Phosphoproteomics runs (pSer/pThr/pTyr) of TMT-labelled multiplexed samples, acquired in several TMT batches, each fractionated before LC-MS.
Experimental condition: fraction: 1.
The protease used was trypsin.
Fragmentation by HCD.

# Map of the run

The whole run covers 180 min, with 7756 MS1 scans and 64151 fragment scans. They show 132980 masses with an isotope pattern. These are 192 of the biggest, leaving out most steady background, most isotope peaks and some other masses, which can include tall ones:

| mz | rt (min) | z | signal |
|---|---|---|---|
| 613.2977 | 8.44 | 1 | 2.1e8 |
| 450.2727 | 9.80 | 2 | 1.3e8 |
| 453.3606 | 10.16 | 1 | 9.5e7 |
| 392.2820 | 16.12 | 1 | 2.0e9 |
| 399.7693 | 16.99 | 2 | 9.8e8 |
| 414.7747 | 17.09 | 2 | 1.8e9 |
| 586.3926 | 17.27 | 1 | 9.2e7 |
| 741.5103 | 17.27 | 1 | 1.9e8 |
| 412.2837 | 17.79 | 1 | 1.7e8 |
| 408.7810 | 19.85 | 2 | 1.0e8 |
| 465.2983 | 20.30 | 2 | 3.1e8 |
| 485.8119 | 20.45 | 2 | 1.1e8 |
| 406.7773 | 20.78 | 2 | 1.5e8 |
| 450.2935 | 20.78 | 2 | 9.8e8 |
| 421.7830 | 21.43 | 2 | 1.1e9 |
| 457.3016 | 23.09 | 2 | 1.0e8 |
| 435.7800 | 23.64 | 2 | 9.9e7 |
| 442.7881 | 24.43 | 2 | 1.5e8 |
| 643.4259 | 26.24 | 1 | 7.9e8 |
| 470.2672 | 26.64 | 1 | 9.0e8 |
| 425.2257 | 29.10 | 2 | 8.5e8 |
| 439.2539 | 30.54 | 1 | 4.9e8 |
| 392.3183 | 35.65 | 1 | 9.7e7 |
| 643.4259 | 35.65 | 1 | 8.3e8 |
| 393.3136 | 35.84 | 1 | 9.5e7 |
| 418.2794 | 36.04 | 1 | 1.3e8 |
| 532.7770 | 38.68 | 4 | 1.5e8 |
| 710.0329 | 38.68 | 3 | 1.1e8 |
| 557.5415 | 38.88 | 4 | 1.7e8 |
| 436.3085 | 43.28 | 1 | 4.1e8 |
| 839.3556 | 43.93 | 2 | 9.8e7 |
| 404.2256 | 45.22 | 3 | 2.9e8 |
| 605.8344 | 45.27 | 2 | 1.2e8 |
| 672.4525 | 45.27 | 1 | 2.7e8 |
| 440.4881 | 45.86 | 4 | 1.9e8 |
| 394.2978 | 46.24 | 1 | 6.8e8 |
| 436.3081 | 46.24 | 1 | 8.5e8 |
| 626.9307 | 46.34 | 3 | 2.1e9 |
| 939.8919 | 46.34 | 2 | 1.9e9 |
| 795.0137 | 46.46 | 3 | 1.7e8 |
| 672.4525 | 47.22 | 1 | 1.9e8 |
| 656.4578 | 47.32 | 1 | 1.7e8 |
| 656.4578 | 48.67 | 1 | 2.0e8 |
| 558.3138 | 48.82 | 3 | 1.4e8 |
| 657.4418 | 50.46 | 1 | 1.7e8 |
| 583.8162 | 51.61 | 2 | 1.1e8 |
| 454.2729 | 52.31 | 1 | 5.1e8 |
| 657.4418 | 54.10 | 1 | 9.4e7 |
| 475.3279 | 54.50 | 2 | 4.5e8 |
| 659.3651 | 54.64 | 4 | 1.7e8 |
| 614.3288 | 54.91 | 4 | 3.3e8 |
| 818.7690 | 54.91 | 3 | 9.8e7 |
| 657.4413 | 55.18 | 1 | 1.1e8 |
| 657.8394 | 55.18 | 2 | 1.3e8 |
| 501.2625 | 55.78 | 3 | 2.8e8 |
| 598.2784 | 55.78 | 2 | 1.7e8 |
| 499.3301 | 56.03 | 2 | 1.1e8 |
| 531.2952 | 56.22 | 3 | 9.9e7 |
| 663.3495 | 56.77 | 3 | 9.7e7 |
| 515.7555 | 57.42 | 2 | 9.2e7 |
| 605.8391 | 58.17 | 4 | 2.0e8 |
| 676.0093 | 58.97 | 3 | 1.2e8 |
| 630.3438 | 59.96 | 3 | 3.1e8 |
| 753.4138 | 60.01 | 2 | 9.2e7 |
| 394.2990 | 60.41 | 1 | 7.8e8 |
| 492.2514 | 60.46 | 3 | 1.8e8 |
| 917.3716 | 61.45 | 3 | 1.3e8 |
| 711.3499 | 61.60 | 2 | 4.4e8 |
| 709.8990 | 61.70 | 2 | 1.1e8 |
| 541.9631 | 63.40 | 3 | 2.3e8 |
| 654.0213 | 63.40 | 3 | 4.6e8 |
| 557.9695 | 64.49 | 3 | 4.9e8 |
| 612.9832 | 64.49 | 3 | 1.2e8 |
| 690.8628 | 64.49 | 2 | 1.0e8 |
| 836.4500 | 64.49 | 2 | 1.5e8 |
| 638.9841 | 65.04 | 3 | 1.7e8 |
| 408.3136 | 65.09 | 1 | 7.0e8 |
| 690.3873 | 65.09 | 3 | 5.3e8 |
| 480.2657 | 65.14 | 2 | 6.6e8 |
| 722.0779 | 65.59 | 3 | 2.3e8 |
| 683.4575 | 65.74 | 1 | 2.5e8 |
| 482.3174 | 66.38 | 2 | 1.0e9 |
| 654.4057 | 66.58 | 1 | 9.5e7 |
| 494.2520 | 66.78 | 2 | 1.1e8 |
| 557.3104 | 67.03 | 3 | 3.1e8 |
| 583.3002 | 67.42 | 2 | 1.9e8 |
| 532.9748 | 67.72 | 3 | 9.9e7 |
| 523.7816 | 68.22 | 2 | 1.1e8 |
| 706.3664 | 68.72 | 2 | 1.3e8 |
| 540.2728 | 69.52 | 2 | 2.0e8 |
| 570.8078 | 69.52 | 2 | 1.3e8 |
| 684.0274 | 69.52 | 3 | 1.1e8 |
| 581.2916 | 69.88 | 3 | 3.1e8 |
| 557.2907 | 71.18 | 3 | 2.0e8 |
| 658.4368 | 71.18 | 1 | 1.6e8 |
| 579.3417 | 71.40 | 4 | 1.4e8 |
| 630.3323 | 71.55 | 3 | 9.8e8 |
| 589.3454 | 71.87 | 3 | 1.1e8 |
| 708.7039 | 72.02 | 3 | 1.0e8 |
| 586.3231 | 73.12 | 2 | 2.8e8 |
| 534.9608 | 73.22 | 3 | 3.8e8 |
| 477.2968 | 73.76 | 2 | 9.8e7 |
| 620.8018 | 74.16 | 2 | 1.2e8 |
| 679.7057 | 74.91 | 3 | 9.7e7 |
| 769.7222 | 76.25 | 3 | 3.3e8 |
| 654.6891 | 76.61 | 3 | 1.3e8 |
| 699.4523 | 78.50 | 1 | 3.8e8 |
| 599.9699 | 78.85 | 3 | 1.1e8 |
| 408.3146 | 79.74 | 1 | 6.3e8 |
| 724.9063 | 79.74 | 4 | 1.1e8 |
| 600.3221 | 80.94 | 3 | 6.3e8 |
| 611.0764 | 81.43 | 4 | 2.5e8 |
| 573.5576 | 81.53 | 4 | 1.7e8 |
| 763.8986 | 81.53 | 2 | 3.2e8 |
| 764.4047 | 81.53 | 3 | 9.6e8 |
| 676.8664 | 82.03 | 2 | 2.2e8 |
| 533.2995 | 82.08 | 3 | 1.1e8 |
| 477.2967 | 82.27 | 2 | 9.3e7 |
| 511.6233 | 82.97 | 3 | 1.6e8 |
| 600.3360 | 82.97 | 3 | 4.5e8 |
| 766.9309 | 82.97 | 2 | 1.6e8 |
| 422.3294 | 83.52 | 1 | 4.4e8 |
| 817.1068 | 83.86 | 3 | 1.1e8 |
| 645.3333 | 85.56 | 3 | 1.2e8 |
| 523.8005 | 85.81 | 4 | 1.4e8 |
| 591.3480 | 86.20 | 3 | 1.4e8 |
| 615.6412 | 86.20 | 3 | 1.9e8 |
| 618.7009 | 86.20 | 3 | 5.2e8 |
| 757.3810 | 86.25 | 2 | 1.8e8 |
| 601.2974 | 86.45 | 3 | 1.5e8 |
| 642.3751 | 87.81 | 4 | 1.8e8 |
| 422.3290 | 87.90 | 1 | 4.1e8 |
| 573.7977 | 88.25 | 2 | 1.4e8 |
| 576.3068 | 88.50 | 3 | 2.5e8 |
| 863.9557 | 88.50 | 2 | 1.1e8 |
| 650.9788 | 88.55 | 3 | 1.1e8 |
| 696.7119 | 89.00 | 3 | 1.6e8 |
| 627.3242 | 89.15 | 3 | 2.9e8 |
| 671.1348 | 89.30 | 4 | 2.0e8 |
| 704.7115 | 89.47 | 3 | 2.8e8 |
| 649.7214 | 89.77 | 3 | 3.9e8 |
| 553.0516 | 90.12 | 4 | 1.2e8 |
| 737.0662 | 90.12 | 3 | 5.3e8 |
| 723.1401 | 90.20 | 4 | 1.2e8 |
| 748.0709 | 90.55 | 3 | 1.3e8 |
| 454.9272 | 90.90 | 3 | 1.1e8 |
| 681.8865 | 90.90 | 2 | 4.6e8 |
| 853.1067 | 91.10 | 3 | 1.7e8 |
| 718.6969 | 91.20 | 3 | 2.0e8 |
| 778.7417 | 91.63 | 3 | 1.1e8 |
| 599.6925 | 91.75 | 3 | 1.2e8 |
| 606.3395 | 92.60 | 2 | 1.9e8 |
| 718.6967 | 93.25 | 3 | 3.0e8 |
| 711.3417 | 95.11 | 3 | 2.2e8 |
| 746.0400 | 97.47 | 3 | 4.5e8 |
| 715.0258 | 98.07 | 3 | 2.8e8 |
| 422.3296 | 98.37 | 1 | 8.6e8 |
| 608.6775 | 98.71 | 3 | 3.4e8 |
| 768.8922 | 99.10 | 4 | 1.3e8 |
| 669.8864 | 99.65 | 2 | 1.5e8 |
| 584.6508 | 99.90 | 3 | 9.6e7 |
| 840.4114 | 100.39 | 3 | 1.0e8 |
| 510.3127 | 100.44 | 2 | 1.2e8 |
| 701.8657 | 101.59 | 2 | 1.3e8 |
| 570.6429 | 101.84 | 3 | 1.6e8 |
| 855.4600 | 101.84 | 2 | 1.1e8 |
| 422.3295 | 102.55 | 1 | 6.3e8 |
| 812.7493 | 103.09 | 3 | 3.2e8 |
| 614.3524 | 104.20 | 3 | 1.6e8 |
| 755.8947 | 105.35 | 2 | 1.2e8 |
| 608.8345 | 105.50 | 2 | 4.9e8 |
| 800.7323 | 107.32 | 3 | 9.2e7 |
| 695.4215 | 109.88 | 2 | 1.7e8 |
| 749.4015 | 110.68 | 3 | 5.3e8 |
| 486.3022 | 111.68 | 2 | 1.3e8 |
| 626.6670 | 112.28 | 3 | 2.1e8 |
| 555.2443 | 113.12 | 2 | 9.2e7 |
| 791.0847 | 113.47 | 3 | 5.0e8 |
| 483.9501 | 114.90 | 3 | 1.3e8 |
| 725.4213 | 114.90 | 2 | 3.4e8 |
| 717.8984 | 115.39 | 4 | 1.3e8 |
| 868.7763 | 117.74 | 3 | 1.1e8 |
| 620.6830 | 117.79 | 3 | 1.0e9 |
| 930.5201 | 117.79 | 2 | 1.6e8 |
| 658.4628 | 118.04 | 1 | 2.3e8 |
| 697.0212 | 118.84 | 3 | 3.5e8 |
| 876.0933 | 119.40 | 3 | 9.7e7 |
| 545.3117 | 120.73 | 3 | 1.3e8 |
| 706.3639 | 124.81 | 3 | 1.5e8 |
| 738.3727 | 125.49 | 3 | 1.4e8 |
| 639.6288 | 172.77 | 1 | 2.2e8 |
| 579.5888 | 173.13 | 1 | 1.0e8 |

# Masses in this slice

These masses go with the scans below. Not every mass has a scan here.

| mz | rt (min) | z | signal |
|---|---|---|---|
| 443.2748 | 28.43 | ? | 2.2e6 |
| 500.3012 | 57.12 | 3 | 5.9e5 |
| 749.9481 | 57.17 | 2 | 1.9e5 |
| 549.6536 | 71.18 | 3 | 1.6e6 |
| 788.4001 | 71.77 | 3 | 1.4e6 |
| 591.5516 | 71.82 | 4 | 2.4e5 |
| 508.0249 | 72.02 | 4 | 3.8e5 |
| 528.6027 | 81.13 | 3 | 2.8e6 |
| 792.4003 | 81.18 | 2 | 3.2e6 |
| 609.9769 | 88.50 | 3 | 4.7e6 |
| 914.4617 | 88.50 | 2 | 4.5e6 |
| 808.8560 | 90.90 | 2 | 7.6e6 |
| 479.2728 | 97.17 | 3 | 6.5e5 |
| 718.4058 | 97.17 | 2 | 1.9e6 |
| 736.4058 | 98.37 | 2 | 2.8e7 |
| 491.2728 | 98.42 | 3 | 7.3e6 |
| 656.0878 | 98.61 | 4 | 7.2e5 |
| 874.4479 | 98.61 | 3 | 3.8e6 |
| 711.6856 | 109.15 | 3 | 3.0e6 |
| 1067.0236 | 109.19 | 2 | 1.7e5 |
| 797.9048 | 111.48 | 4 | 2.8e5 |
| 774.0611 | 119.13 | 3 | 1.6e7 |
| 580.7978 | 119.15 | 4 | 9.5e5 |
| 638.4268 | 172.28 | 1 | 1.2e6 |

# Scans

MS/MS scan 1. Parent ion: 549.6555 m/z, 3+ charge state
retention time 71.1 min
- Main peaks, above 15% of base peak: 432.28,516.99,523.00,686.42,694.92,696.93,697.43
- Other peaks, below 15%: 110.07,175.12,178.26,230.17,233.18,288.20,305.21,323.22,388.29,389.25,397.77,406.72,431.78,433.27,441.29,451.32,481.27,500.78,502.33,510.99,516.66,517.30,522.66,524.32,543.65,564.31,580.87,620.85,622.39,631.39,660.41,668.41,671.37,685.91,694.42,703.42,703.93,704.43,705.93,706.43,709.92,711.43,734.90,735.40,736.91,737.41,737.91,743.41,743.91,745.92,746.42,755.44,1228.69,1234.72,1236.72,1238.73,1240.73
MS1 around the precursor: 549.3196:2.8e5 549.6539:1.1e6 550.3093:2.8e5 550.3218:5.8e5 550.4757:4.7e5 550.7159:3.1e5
Leading candidate: [+304.2071]-GK[+304.2071]S[+79.9663]PSLTIR [0.99]
Matched peaks:
| m/z | ion |
|---|---|
| 175.12 | y1 |
| 288.20 | y2 |
| 305.21 | intact tag |
| 389.25 | y3 |
| 397.77 | b2^2+ |
| 432.28 | b3-H3PO4^2+ |
| 481.27 | b3^2+ |
| 502.33 | y4 |
| 516.99 | precursor-H3PO4^3+ |
| 524.32 | b5-H3PO4^2+ |
| 543.65 | precursor-H2O^3+ |
| 564.31 | b5-H2O^2+ |
| 580.87 | b6-H3PO4^2+ |
| 620.85 | b6-H2O^2+ |
| 631.39 | b7-H3PO4^2+ |
| 668.41 | y6-H2O |
| 671.37 | b7-H2O^2+ |
| 686.42 | y6 |
| 755.44 | y7-H3PO4 |

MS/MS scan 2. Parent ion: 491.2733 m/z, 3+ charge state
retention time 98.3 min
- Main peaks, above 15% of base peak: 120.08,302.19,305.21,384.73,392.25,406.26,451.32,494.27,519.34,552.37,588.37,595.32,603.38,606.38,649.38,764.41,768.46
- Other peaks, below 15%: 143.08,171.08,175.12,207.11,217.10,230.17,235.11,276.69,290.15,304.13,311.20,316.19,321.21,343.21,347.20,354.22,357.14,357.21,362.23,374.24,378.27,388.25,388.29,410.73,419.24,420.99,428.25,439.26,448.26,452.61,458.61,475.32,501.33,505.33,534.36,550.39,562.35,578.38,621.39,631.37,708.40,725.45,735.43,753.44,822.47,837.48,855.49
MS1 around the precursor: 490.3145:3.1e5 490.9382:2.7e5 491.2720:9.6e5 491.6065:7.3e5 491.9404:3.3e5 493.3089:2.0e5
Leading candidate: [+304.2071]-SLGSDLTFATR [0.99]
Matched peaks:
| m/z | ion |
|---|---|
| 120.08 | imm. F |
| 175.12 | y1 |
| 305.21 | intact tag |
| 347.20 | y3 |
| 392.25 | b1 |
| 494.27 | y4 |
| 505.33 | b2 |
| 534.36 | a3 |
| 562.35 | b3 |
| 595.32 | y5 |
| 621.39 | a4 |
| 631.37 | b4-H2O |
| 649.38 | b4 |
| 708.40 | y6 |
| 764.41 | b5 |

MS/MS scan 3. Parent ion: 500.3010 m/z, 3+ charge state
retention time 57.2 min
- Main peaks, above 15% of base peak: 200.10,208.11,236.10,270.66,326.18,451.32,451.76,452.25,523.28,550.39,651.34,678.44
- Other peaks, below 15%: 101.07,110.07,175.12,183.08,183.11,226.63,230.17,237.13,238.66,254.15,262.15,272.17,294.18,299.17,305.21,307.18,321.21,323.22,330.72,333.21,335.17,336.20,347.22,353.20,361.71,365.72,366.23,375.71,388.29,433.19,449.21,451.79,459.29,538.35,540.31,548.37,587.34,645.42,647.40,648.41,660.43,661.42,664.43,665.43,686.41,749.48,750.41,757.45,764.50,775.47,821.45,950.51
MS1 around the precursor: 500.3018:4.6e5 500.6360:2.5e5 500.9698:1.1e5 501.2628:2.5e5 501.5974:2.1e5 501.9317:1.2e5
Leading candidate: [+304.2071]-M[+15.9949]AQVAQVK[+304.2071] [0.99]
Matched peaks:
| m/z | ion |
|---|---|
| 101.07 | imm. Q |
| 200.10 | int AQ |
| 299.17 | int AQV |
| 305.21 | intact tag |
| 451.32 | y1 |
| 452.25 | b1 |
| 459.29 | b2-CH4SO |
| 523.28 | b2 |
| 550.39 | y2 |
| 587.34 | b3-CH4SO |
| 651.34 | b3 |
| 660.43 | y3-H2O |
| 661.42 | y3-NH3 |
| 678.44 | y3 |
| 686.41 | b4-CH4SO |
| 749.48 | y4 |
| 750.41 | b4 |
| 757.45 | b5-CH4SO |
| 821.45 | b5 |

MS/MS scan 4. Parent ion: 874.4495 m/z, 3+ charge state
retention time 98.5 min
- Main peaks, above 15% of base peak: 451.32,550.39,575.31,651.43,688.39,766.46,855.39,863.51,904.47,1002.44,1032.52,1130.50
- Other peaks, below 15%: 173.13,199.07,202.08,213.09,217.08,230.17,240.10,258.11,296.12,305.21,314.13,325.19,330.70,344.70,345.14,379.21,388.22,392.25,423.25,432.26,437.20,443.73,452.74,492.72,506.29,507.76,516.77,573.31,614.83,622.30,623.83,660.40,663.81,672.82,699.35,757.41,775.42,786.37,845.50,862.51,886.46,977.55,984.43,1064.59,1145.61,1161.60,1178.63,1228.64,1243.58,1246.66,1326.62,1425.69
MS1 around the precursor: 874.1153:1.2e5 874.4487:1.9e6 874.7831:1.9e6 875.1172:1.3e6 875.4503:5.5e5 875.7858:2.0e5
Leading candidate: [+304.2071]-SNS[+79.9663]LSEQLTVNSNPDTVK[+304.2071] [0.98]
Matched peaks:
| m/z | ion |
|---|---|
| 199.07 | int SE-H2O |
| 202.08 | int NS |
| 213.09 | int PD |
| 217.08 | int SE |
| 240.10 | int EQ-H2O |
| 258.11 | int EQ |
| 296.12 | int PDT-H2O |
| 305.21 | intact tag |
| 314.13 | int PDT |
| 345.14 | int SEQ |
| 392.25 | b1 |
| 423.25 | y5-H2O^2+ |
| 432.26 | y5^2+ |
| 451.32 | y1 |
| 506.29 | b2 |
| 550.39 | y2 |
| 575.31 | b3-H3PO4 |
| 651.43 | y3 |
| 688.39 | b4-H3PO4 |
| 766.46 | y4 |
| 775.42 | b5-H3PO4 |
| 786.37 | b4 |
| 845.50 | y5-H2O |
| 855.39 | b5-H2O |
| 863.51 | y5 |
| 904.47 | b6-H3PO4 |
| 977.55 | y6 |
| 984.43 | b6-H2O |
| 1002.44 | b6 |
| 1032.52 | b7-H3PO4 |
| 1064.59 | y7 |
| 1130.50 | b7 |
| 1145.61 | b8-H3PO4 |
| 1161.60 | y8-NH3 |
| 1178.63 | y8 |
| 1243.58 | b8 |
| 1246.66 | b9-H3PO4 |
| 1326.62 | b9-H2O |
| 1425.69 | b10-H2O |

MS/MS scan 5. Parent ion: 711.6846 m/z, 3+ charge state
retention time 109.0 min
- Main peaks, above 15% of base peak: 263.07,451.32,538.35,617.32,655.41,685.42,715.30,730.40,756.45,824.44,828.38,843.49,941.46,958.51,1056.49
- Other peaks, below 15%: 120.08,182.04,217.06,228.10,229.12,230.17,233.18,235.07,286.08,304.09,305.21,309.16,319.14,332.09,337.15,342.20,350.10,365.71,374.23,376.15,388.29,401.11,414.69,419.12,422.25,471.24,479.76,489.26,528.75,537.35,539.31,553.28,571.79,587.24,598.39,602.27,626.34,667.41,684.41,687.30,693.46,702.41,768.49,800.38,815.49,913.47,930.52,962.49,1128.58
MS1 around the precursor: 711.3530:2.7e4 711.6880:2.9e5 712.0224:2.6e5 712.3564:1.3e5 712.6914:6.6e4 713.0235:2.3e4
Leading candidate: [+304.2071]-S[+79.9663]DQLLDM[+15.9949]SSAFSK[+304.2071] [0.99]
Matched peaks:
| m/z | ion |
|---|---|
| 120.08 | imm. F |
| 217.06 | int M[+15.9949]S-H2O |
| 229.12 | int LD |
| 235.07 | int M[+15.9949]S |
| 263.07 | int DM[+15.9949] |
| 305.21 | intact tag |
| 332.09 | int DM[+15.9949]S-H2O |
| 342.20 | int LLD |
| 350.10 | int DM[+15.9949]S |
| 376.15 | int LDM[+15.9949] |
| 422.25 | y5^2+ |
| 451.32 | y1 |
| 489.26 | b2-H3PO4 |
| 538.35 | y2 |
| 587.24 | b2 |
| 617.32 | b3-H3PO4 |
| 667.41 | y3-H2O |
| 685.42 | y3 |
| 687.30 | a3 |
| 715.30 | b3 |
| 730.40 | b4-H3PO4 |
| 756.45 | y4 |
| 800.38 | a4 |
| 828.38 | b4 |
| 843.49 | y5 |
| 913.47 | a5 |
| 930.52 | y6 |
| 941.46 | b5 |
| 958.51 | b6-H3PO4 |
| 1056.49 | b6 |
| 1128.58 | y8-CH4SO |

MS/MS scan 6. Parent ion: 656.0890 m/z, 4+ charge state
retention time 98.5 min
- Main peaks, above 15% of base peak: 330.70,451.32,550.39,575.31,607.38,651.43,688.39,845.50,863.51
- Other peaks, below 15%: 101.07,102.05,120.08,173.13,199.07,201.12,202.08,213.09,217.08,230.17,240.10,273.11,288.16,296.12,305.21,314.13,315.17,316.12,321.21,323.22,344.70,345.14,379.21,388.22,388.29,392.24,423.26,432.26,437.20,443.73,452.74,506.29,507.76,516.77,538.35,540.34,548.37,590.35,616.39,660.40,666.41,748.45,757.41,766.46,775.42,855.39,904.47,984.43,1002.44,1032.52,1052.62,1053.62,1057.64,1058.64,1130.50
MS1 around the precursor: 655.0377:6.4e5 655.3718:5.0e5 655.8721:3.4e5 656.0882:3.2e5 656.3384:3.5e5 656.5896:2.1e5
The same neutral mass as scan 4, in a different charge state and at about the same time. Recurring here: that scan's b6, b7, y1, y2, y3, y4, y5 and y5^2+.
Leading candidate: [+304.2071]-SNS[+79.9663]LSEQLTVNSNPDTVK[+304.2071] [0.99]
Matched peaks:
| m/z | ion |
|---|---|
| 101.07 | imm. Q |
| 102.05 | imm. E |
| 173.13 | int LS-CO |
| 199.07 | int SE-H2O |
| 201.12 | int LS |
| 202.08 | int NS |
| 213.09 | int PD |
| 217.08 | int SE |
| 296.12 | int PDT-H2O |
| 305.21 | intact tag |
| 314.13 | int PDT |
| 315.17 | int TVN |
| 316.12 | int NSN |
| 345.14 | int SEQ |
| 392.24 | b1 |
| 423.26 | y5-H2O^2+ |
| 432.26 | y5^2+ |
| 451.32 | y1 |
| 506.29 | b2 |
| 550.39 | y2 |
| 575.31 | b3-H3PO4 |
| 651.43 | y3 |
| 688.39 | b4-H3PO4 |
| 748.45 | y4-H2O |
| 766.46 | y4 |
| 775.42 | b5-H3PO4 |
| 845.50 | y5-H2O |
| 855.39 | b5-H2O |
| 863.51 | y5 |
| 904.47 | b6-H3PO4 |
| 984.43 | b6-H2O |
| 1002.44 | b6 |
| 1032.52 | b7-H3PO4 |
| 1130.50 | b7 |

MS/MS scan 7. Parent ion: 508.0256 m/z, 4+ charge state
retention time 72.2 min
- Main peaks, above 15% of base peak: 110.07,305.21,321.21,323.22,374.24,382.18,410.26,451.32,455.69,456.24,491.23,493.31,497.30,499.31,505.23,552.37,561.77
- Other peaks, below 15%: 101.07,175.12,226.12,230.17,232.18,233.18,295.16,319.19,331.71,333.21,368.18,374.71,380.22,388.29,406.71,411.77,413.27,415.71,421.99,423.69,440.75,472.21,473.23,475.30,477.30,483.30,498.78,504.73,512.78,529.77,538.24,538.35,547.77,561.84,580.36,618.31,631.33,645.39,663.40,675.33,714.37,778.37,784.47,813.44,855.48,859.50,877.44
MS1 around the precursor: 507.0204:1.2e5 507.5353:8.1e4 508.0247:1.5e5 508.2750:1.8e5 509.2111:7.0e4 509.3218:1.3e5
Leading candidate: [+304.2071]-S[+79.9663]PGHM[+15.9949]VILNQTK[+304.2071] [0.99]
Matched peaks:
| m/z | ion |
|---|---|
| 101.07 | imm. Q |
| 110.07 | imm. H |
| 305.21 | intact tag |
| 331.71 | y3-H2O^2+ |
| 382.18 | b4^2+ |
| 406.71 | b5-H3PO4^2+ |
| 451.32 | y1 |
| 455.69 | b5^2+ |
| 456.24 | b6-H3PO4^2+ |
| 472.21 | b1 |
| 505.23 | b6^2+ |
| 512.78 | b7-H3PO4^2+ |
| 538.24 | int PGHM[+15.9949]V |
| 552.37 | y2 |
| 561.77 | b7^2+ |
| 618.31 | b8^2+ |
| 663.40 | y3-NH3 |
| 675.33 | b9^2+ |

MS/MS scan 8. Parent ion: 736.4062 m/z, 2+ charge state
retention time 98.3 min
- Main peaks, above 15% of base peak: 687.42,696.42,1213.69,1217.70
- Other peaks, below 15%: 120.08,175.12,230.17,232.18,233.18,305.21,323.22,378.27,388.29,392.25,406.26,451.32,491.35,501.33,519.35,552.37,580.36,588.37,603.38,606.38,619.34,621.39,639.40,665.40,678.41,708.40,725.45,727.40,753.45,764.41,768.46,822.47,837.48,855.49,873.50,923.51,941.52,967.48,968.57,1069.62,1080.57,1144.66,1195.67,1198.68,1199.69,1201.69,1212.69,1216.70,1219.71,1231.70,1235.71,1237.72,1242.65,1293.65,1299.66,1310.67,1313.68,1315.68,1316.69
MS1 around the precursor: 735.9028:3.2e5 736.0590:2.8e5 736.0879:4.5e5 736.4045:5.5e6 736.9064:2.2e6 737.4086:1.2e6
Same neutral mass as scan 2, in a different charge state and at about the same time. The peaks in common include that scan's b1, b5, y1 and y6.
Leading candidate: [+304.2071]-SLGSDLTFATR [0.60]
Matched peaks:
| m/z | ion |
|---|---|
| 120.08 | imm. F |
| 175.12 | y1 |
| 305.21 | intact tag |
| 392.25 | b1 |
| 708.40 | y6 |
| 727.40 | precursor-H2O^2+ |
| 764.41 | b5 |
| 967.48 | y9 |
| 1080.57 | y10 |

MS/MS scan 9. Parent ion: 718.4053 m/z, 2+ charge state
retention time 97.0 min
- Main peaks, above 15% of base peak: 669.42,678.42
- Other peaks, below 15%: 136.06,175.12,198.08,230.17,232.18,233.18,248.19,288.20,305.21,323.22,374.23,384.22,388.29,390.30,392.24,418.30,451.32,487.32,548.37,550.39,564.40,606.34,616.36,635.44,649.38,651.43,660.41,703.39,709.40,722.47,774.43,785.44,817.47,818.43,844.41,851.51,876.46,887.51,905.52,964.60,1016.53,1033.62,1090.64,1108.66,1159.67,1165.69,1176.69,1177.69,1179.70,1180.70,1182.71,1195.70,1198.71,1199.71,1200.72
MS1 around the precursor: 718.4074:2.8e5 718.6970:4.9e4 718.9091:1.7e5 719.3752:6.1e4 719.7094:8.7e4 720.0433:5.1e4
Leading candidate: [+304.2071]-S[+79.9663]LESALK[+304.2071] [0.98]
Matched peaks:
| m/z | ion |
|---|---|
| 305.21 | intact tag |
| 451.32 | y1 |
| 487.32 | b2-H3PO4 |
| 564.40 | y2 |
| 616.36 | b3-H3PO4 |
| 635.44 | y3 |
| 669.42 | precursor-H3PO4^2+ |
| 703.39 | b4-H3PO4 |
| 709.40 | precursor-H2O^2+ |
| 722.47 | y4 |
| 774.43 | b5-H3PO4 |
| 851.51 | y5 |
| 887.51 | b6-H3PO4 |
| 964.60 | y6 |

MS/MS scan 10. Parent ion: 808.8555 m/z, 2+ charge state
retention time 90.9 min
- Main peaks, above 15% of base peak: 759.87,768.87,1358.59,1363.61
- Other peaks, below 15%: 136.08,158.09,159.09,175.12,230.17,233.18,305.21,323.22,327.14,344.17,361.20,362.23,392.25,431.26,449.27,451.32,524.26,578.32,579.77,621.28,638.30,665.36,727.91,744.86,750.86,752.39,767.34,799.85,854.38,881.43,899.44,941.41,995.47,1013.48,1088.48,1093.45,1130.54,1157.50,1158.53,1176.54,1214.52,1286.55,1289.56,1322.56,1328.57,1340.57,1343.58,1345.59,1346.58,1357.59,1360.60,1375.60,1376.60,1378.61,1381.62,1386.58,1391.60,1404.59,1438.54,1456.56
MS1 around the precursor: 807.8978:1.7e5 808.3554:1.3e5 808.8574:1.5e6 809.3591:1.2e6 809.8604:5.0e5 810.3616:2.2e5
Leading candidate: [+304.2071]-GS[+79.9663]FSSENYWR [0.98]
Matched peaks:
| m/z | ion |
|---|---|
| 136.08 | imm. Y |
| 158.09 | y1-NH3 |
| 159.09 | imm. W |
| 175.12 | y1 |
| 305.21 | intact tag |
| 344.17 | y2-NH3 |
| 361.20 | y2 |
| 362.23 | b1 |
| 431.26 | b2-H3PO4 |
| 524.26 | y3 |
| 578.32 | b3-H3PO4 |
| 621.28 | y4-NH3 |
| 638.30 | y4 |
| 665.36 | b4-H3PO4 |
| 752.39 | b5-H3PO4 |
| 759.87 | precursor-H3PO4^2+ |
| 767.34 | y5 |
| 799.85 | precursor-H2O^2+ |
| 854.38 | y6 |
| 881.43 | b6-H3PO4 |
| 941.41 | y7 |
| 995.47 | b7-H3PO4 |
| 1088.48 | y8 |
| 1093.45 | b7 |
| 1157.50 | y9-H3PO4 |
| 1158.53 | b8-H3PO4 |

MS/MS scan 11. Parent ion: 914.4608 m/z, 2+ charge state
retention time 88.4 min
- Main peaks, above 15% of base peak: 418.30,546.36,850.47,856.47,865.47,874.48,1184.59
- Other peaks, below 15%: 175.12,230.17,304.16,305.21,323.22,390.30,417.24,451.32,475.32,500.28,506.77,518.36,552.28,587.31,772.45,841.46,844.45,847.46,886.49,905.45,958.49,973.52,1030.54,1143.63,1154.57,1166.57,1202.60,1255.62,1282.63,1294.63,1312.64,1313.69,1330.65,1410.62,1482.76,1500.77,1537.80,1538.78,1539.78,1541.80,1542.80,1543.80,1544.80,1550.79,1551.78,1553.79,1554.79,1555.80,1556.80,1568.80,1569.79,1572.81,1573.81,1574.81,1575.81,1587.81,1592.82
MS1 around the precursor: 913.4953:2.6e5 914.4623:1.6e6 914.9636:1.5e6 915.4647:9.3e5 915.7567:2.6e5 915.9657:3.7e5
Leading candidate: [+304.2071]-LGAPENSGIST[+79.9663]LER [0.85]; else [+304.2071]-LGAPENSGIS[+79.9663]TLER [0.15]
Matched peaks under the best match:
| m/z | ion |
|---|---|
| 175.12 | y1 |
| 304.16 | y2 |
| 305.21 | intact tag |
| 390.30 | a1 |
| 417.24 | y3 |
| 418.30 | b1 |
| 475.32 | b2 |
| 500.28 | y4-H3PO4 |
| 518.36 | a3 |
| 546.36 | b3 |
| 587.31 | y5-H3PO4 |
| 772.45 | b5 |
| 844.45 | y8-H3PO4 |
| 865.47 | precursor-H3PO4^2+ |
| 886.49 | b6 |
| 905.45 | precursor-H2O^2+ |
| 958.49 | y9-H3PO4 |
| 973.52 | b7 |
| 1030.54 | b8 |
| 1143.63 | b9 |
| 1184.59 | y11-H3PO4 |
| 1255.62 | y12-H3PO4 |
| 1312.64 | y13-H3PO4 |
| 1313.69 | b11-H3PO4 |
| 1410.62 | y13 |

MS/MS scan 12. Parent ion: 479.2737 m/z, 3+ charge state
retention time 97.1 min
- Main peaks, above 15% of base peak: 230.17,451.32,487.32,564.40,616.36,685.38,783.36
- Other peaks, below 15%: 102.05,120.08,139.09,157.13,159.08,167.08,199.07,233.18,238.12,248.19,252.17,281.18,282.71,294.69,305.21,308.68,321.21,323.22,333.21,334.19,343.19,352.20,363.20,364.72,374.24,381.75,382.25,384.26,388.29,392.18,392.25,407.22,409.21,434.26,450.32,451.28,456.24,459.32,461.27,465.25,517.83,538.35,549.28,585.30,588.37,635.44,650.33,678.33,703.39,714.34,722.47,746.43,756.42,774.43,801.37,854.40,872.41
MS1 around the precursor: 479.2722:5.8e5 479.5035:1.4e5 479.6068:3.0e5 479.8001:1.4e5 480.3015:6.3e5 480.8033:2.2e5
Same neutral mass as scan 9, at another charge and at about the same time. Recurring here: scan 9's y1, y2, y3 and y4.
Leading candidate: [+304.2071]-S[+79.9663]LESALK[+304.2071] [0.85]
Matched peaks:
| m/z | ion |
|---|---|
| 102.05 | imm. E |
| 159.08 | int SA |
| 282.71 | y2^2+ |
| 305.21 | intact tag |
| 451.32 | y1 |
| 487.32 | b2-H3PO4 |
| 564.40 | y2 |
| 585.30 | b2 |
| 616.36 | b3-H3PO4 |
| 635.44 | y3 |
| 703.39 | b4-H3PO4 |
| 714.34 | b3 |
| 722.47 | y4 |
| 774.43 | b5-H3PO4 |
| 783.36 | b4-H2O |
| 801.37 | b4 |
| 854.40 | b5-H2O |
| 872.41 | b5 |

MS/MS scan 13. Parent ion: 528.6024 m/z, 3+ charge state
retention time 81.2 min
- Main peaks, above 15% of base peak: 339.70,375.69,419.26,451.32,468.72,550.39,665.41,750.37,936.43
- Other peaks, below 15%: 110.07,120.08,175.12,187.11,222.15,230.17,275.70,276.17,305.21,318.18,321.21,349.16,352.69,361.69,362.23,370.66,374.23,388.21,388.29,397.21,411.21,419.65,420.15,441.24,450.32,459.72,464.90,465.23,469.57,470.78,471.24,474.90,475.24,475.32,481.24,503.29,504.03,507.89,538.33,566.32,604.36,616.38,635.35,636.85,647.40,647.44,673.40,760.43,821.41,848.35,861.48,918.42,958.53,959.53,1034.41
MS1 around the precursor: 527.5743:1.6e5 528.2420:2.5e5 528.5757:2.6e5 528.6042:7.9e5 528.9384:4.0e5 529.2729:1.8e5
Leading candidate: [+304.2071]-GGFS[+79.9663]DADVK[+304.2071] [0.99]
Matched peaks:
| m/z | ion |
|---|---|
| 120.08 | imm. F |
| 275.70 | y2^2+ |
| 305.21 | intact tag |
| 362.23 | b1 |
| 419.26 | b2 |
| 451.32 | y1 |
| 538.33 | a3 |
| 550.39 | y2 |
| 566.32 | b3 |
| 635.35 | b4-H3PO4 |
| 647.40 | y3-H2O |
| 665.41 | y3 |
| 750.37 | b5-H3PO4 |
| 821.41 | b6-H3PO4 |
| 848.35 | b5 |
| 936.43 | b7-H3PO4 |
| 1034.41 | b7 |

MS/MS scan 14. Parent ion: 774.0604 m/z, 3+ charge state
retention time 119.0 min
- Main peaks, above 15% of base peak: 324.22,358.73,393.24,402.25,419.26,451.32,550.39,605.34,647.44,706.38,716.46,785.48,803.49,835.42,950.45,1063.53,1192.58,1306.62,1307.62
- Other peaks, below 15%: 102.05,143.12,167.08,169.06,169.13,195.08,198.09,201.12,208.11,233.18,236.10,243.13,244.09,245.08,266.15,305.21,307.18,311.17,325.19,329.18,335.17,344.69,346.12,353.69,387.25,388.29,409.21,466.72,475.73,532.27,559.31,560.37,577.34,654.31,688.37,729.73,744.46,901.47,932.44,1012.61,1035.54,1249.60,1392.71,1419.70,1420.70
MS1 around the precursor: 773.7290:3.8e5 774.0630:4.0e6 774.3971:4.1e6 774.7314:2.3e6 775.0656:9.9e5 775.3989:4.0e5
Leading candidate: [+304.2071]-NWTEDIEGGISS[+79.9663]PVK[+304.2071] [0.99]
Matched peaks:
| m/z | ion |
|---|---|
| 102.05 | imm. E |
| 201.12 | int IS |
| 243.13 | int IE |
| 244.09 | int EGG |
| 245.08 | int ED |
| 305.21 | intact tag |
| 324.22 | y3^2+ |
| 346.12 | int TED |
| 358.73 | y4-H3PO4^2+ |
| 402.25 | y5-H3PO4^2+ |
| 419.26 | b1 |
| 451.32 | y1 |
| 550.39 | y2 |
| 577.34 | a2 |
| 605.34 | b2 |
| 647.44 | y3 |
| 688.37 | b3-H2O |
| 706.38 | b3 |
| 716.46 | y4-H3PO4 |
| 803.49 | y5-H3PO4 |
| 835.42 | b4 |
| 901.47 | y5 |
| 932.44 | b5-H2O |
| 950.45 | b5 |
| 1035.54 | a6 |
| 1063.53 | b6 |
| 1192.58 | b7 |
| 1249.60 | b8 |
| 1306.62 | b9 |
| 1307.62 | b9 13C |
| 1419.70 | b10 |
| 1420.70 | b10 13C |

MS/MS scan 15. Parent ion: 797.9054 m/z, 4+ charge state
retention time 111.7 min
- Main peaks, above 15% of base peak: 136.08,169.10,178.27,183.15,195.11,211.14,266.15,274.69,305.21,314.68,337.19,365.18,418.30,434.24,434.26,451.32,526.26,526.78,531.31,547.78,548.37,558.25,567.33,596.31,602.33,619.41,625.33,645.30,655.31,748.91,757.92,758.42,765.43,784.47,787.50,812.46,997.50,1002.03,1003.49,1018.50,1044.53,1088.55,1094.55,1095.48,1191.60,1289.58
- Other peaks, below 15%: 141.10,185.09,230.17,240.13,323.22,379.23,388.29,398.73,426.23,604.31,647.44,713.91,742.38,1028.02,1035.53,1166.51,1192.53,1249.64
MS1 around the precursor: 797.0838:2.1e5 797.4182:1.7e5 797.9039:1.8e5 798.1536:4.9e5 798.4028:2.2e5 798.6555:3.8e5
Leading candidate: [+304.2071]-EPPPAYEPPAPAPAPLPPPSAPSVQSS[+79.9663]R [0.50]; else [+304.2071]-EPPPAYEPPAPAPAPLPPPSAPS[+79.9663]VQSSR [0.15]; else [+304.2071]-EPPPAYEPPAPAPAPLPPPSAPSVQS[+79.9663]SR [0.15]
Matched peaks under the best match:
| m/z | ion |
|---|---|
| 136.08 | imm. Y |
| 240.13 | int APA |
| 266.15 | int PPA |
| 305.21 | intact tag |
| 337.19 | int PAPA |
| 379.23 | int PAPL |
| 434.24 | int PPAPA |
| 434.26 | b1 |
| 526.26 | int PPPAY |
| 531.31 | b2 |
| 547.78 | y11-H3PO4^2+ |
| 558.25 | int PPAYE |
| 596.31 | y12-H3PO4^2+ |
| 645.30 | y12^2+ |
| 655.31 | int PPPAYE |
| 742.38 | y7-H3PO4 |
| 997.50 | y10-H3PO4 |
| 1002.03 | y21-H3PO4^2+ |
| 1088.55 | b7 |
| 1094.55 | y11-H3PO4 |
| 1095.48 | y10 |
| 1191.60 | y12-H3PO4 |
| 1192.53 | y11 |
| 1289.58 | y12 |

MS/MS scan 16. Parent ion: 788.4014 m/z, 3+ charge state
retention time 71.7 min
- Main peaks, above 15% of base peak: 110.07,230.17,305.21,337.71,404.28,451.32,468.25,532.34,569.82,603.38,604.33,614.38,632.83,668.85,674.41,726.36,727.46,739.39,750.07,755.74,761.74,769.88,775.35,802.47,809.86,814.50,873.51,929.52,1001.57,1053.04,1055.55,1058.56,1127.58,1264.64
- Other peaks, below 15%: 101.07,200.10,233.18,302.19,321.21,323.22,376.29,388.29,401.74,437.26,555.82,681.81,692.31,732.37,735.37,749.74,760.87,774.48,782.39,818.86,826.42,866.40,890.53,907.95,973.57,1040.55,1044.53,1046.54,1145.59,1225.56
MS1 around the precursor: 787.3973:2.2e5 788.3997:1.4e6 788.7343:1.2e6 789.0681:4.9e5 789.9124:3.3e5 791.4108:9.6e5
Leading candidate: [+304.2071]-VQAAQAQHS[+79.9663]EDSLYK[+304.2071] [0.99]
Matched peaks:
| m/z | ion |
|---|---|
| 101.07 | imm. Q |
| 110.07 | imm. H |
| 200.10 | int QA |
| 305.21 | intact tag |
| 376.29 | a1 |
| 404.28 | b1 |
| 451.32 | y1 |
| 532.34 | b2 |
| 569.82 | b8^2+ |
| 603.38 | b3 |
| 604.33 | b9-H3PO4^2+ |
| 614.38 | y2 |
| 632.83 | y8-H3PO4^2+ |
| 668.85 | b10-H3PO4^2+ |
| 674.41 | b4 |
| 681.81 | y8^2+ |
| 726.36 | b11-H3PO4^2+ |
| 727.46 | y3 |
| 732.37 | y10-H3PO4^2+ |
| 755.74 | precursor-H3PO4^3+ |
| 769.88 | b12-H3PO4^2+ |
| 774.48 | a5 |
| 775.35 | b11^2+ |
| 782.39 | precursor-H2O^3+ |
| 802.47 | b5 |
| 809.86 | b12-H2O^2+ |
| 814.50 | y4 |
| 818.86 | b12^2+ |
| 826.42 | b13-H3PO4^2+ |
| 866.40 | b13-H2O^2+ |
| 873.51 | b6 |
| 907.95 | b14-H3PO4^2+ |
| 929.52 | y5 |
| 973.57 | a7 |
| 1001.57 | b7 |
| 1040.55 | y6-H2O |
| 1058.56 | y6 |
| 1127.58 | y7-H3PO4 |
| 1225.56 | y7 |
| 1264.64 | y8-H3PO4 |

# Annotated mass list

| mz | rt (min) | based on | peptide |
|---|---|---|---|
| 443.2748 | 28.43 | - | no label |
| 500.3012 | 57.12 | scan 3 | [+304.2071]-M[+15.9949]AQVAQVK[+304.2071] |
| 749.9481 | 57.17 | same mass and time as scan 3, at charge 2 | [+304.2071]-M[+15.9949]AQVAQVK[+304.2071] |
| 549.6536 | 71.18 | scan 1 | [+304.2071]-GK[+304.2071]S[+79.9663]PSLTIR |
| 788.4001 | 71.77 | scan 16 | [+304.2071]-VQAAQAQHS[+79.9663]EDSLYK[+304.2071] |
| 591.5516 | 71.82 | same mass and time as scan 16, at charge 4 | [+304.2071]-VQAAQAQHS[+79.9663]EDSLYK[+304.2071] |
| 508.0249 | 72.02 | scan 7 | [+304.2071]-S[+79.9663]PGHM[+15.9949]VILNQTK[+304.2071] |
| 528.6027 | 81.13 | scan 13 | [+304.2071]-GGFS[+79.9663]DADVK[+304.2071] |
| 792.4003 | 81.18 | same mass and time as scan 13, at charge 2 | [+304.2071]-GGFS[+79.9663]DADVK[+304.2071] |
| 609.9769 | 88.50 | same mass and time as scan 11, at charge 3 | [+304.2071]-LGAPENSGIST[+79.9663]LER (site uncertain) |
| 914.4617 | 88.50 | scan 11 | [+304.2071]-LGAPENSGIST[+79.9663]LER (site uncertain) |
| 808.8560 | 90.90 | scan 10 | [+304.2071]-GS[+79.9663]FSSENYWR |
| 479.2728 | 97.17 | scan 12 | [+304.2071]-S[+79.9663]LESALK[+304.2071] |
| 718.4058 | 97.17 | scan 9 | [+304.2071]-S[+79.9663]LESALK[+304.2071] |
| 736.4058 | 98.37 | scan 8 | [+304.2071]-SLGSDLTFATR (uncertain) |
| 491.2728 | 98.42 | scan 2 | [+304.2071]-SLGSDLTFATR |
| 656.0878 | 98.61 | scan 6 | [+304.2071]-SNS[+79.9663]LSEQLTVNSNPDTVK[+304.2071] |
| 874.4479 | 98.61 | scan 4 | [+304.2071]-SNS[+79.9663]LSEQLTVNSNPDTVK[+304.2071] |
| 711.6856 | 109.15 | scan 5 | [+304.2071]-S[+79.9663]DQLLDM[+15.9949]SSAFSK[+304.2071] |
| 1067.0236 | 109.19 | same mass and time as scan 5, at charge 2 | [+304.2071]-S[+79.9663]DQLLDM[+15.9949]SSAFSK[+304.2071] |
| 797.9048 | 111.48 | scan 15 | [+304.2071]-EPPPAYEPPAPAPAPLPPPSAPSVQSS[+79.9663]R (only a guess) |
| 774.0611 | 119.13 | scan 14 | [+304.2071]-NWTEDIEGGISS[+79.9663]PVK[+304.2071] |
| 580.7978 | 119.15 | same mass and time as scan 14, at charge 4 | [+304.2071]-NWTEDIEGGISS[+79.9663]PVK[+304.2071] |
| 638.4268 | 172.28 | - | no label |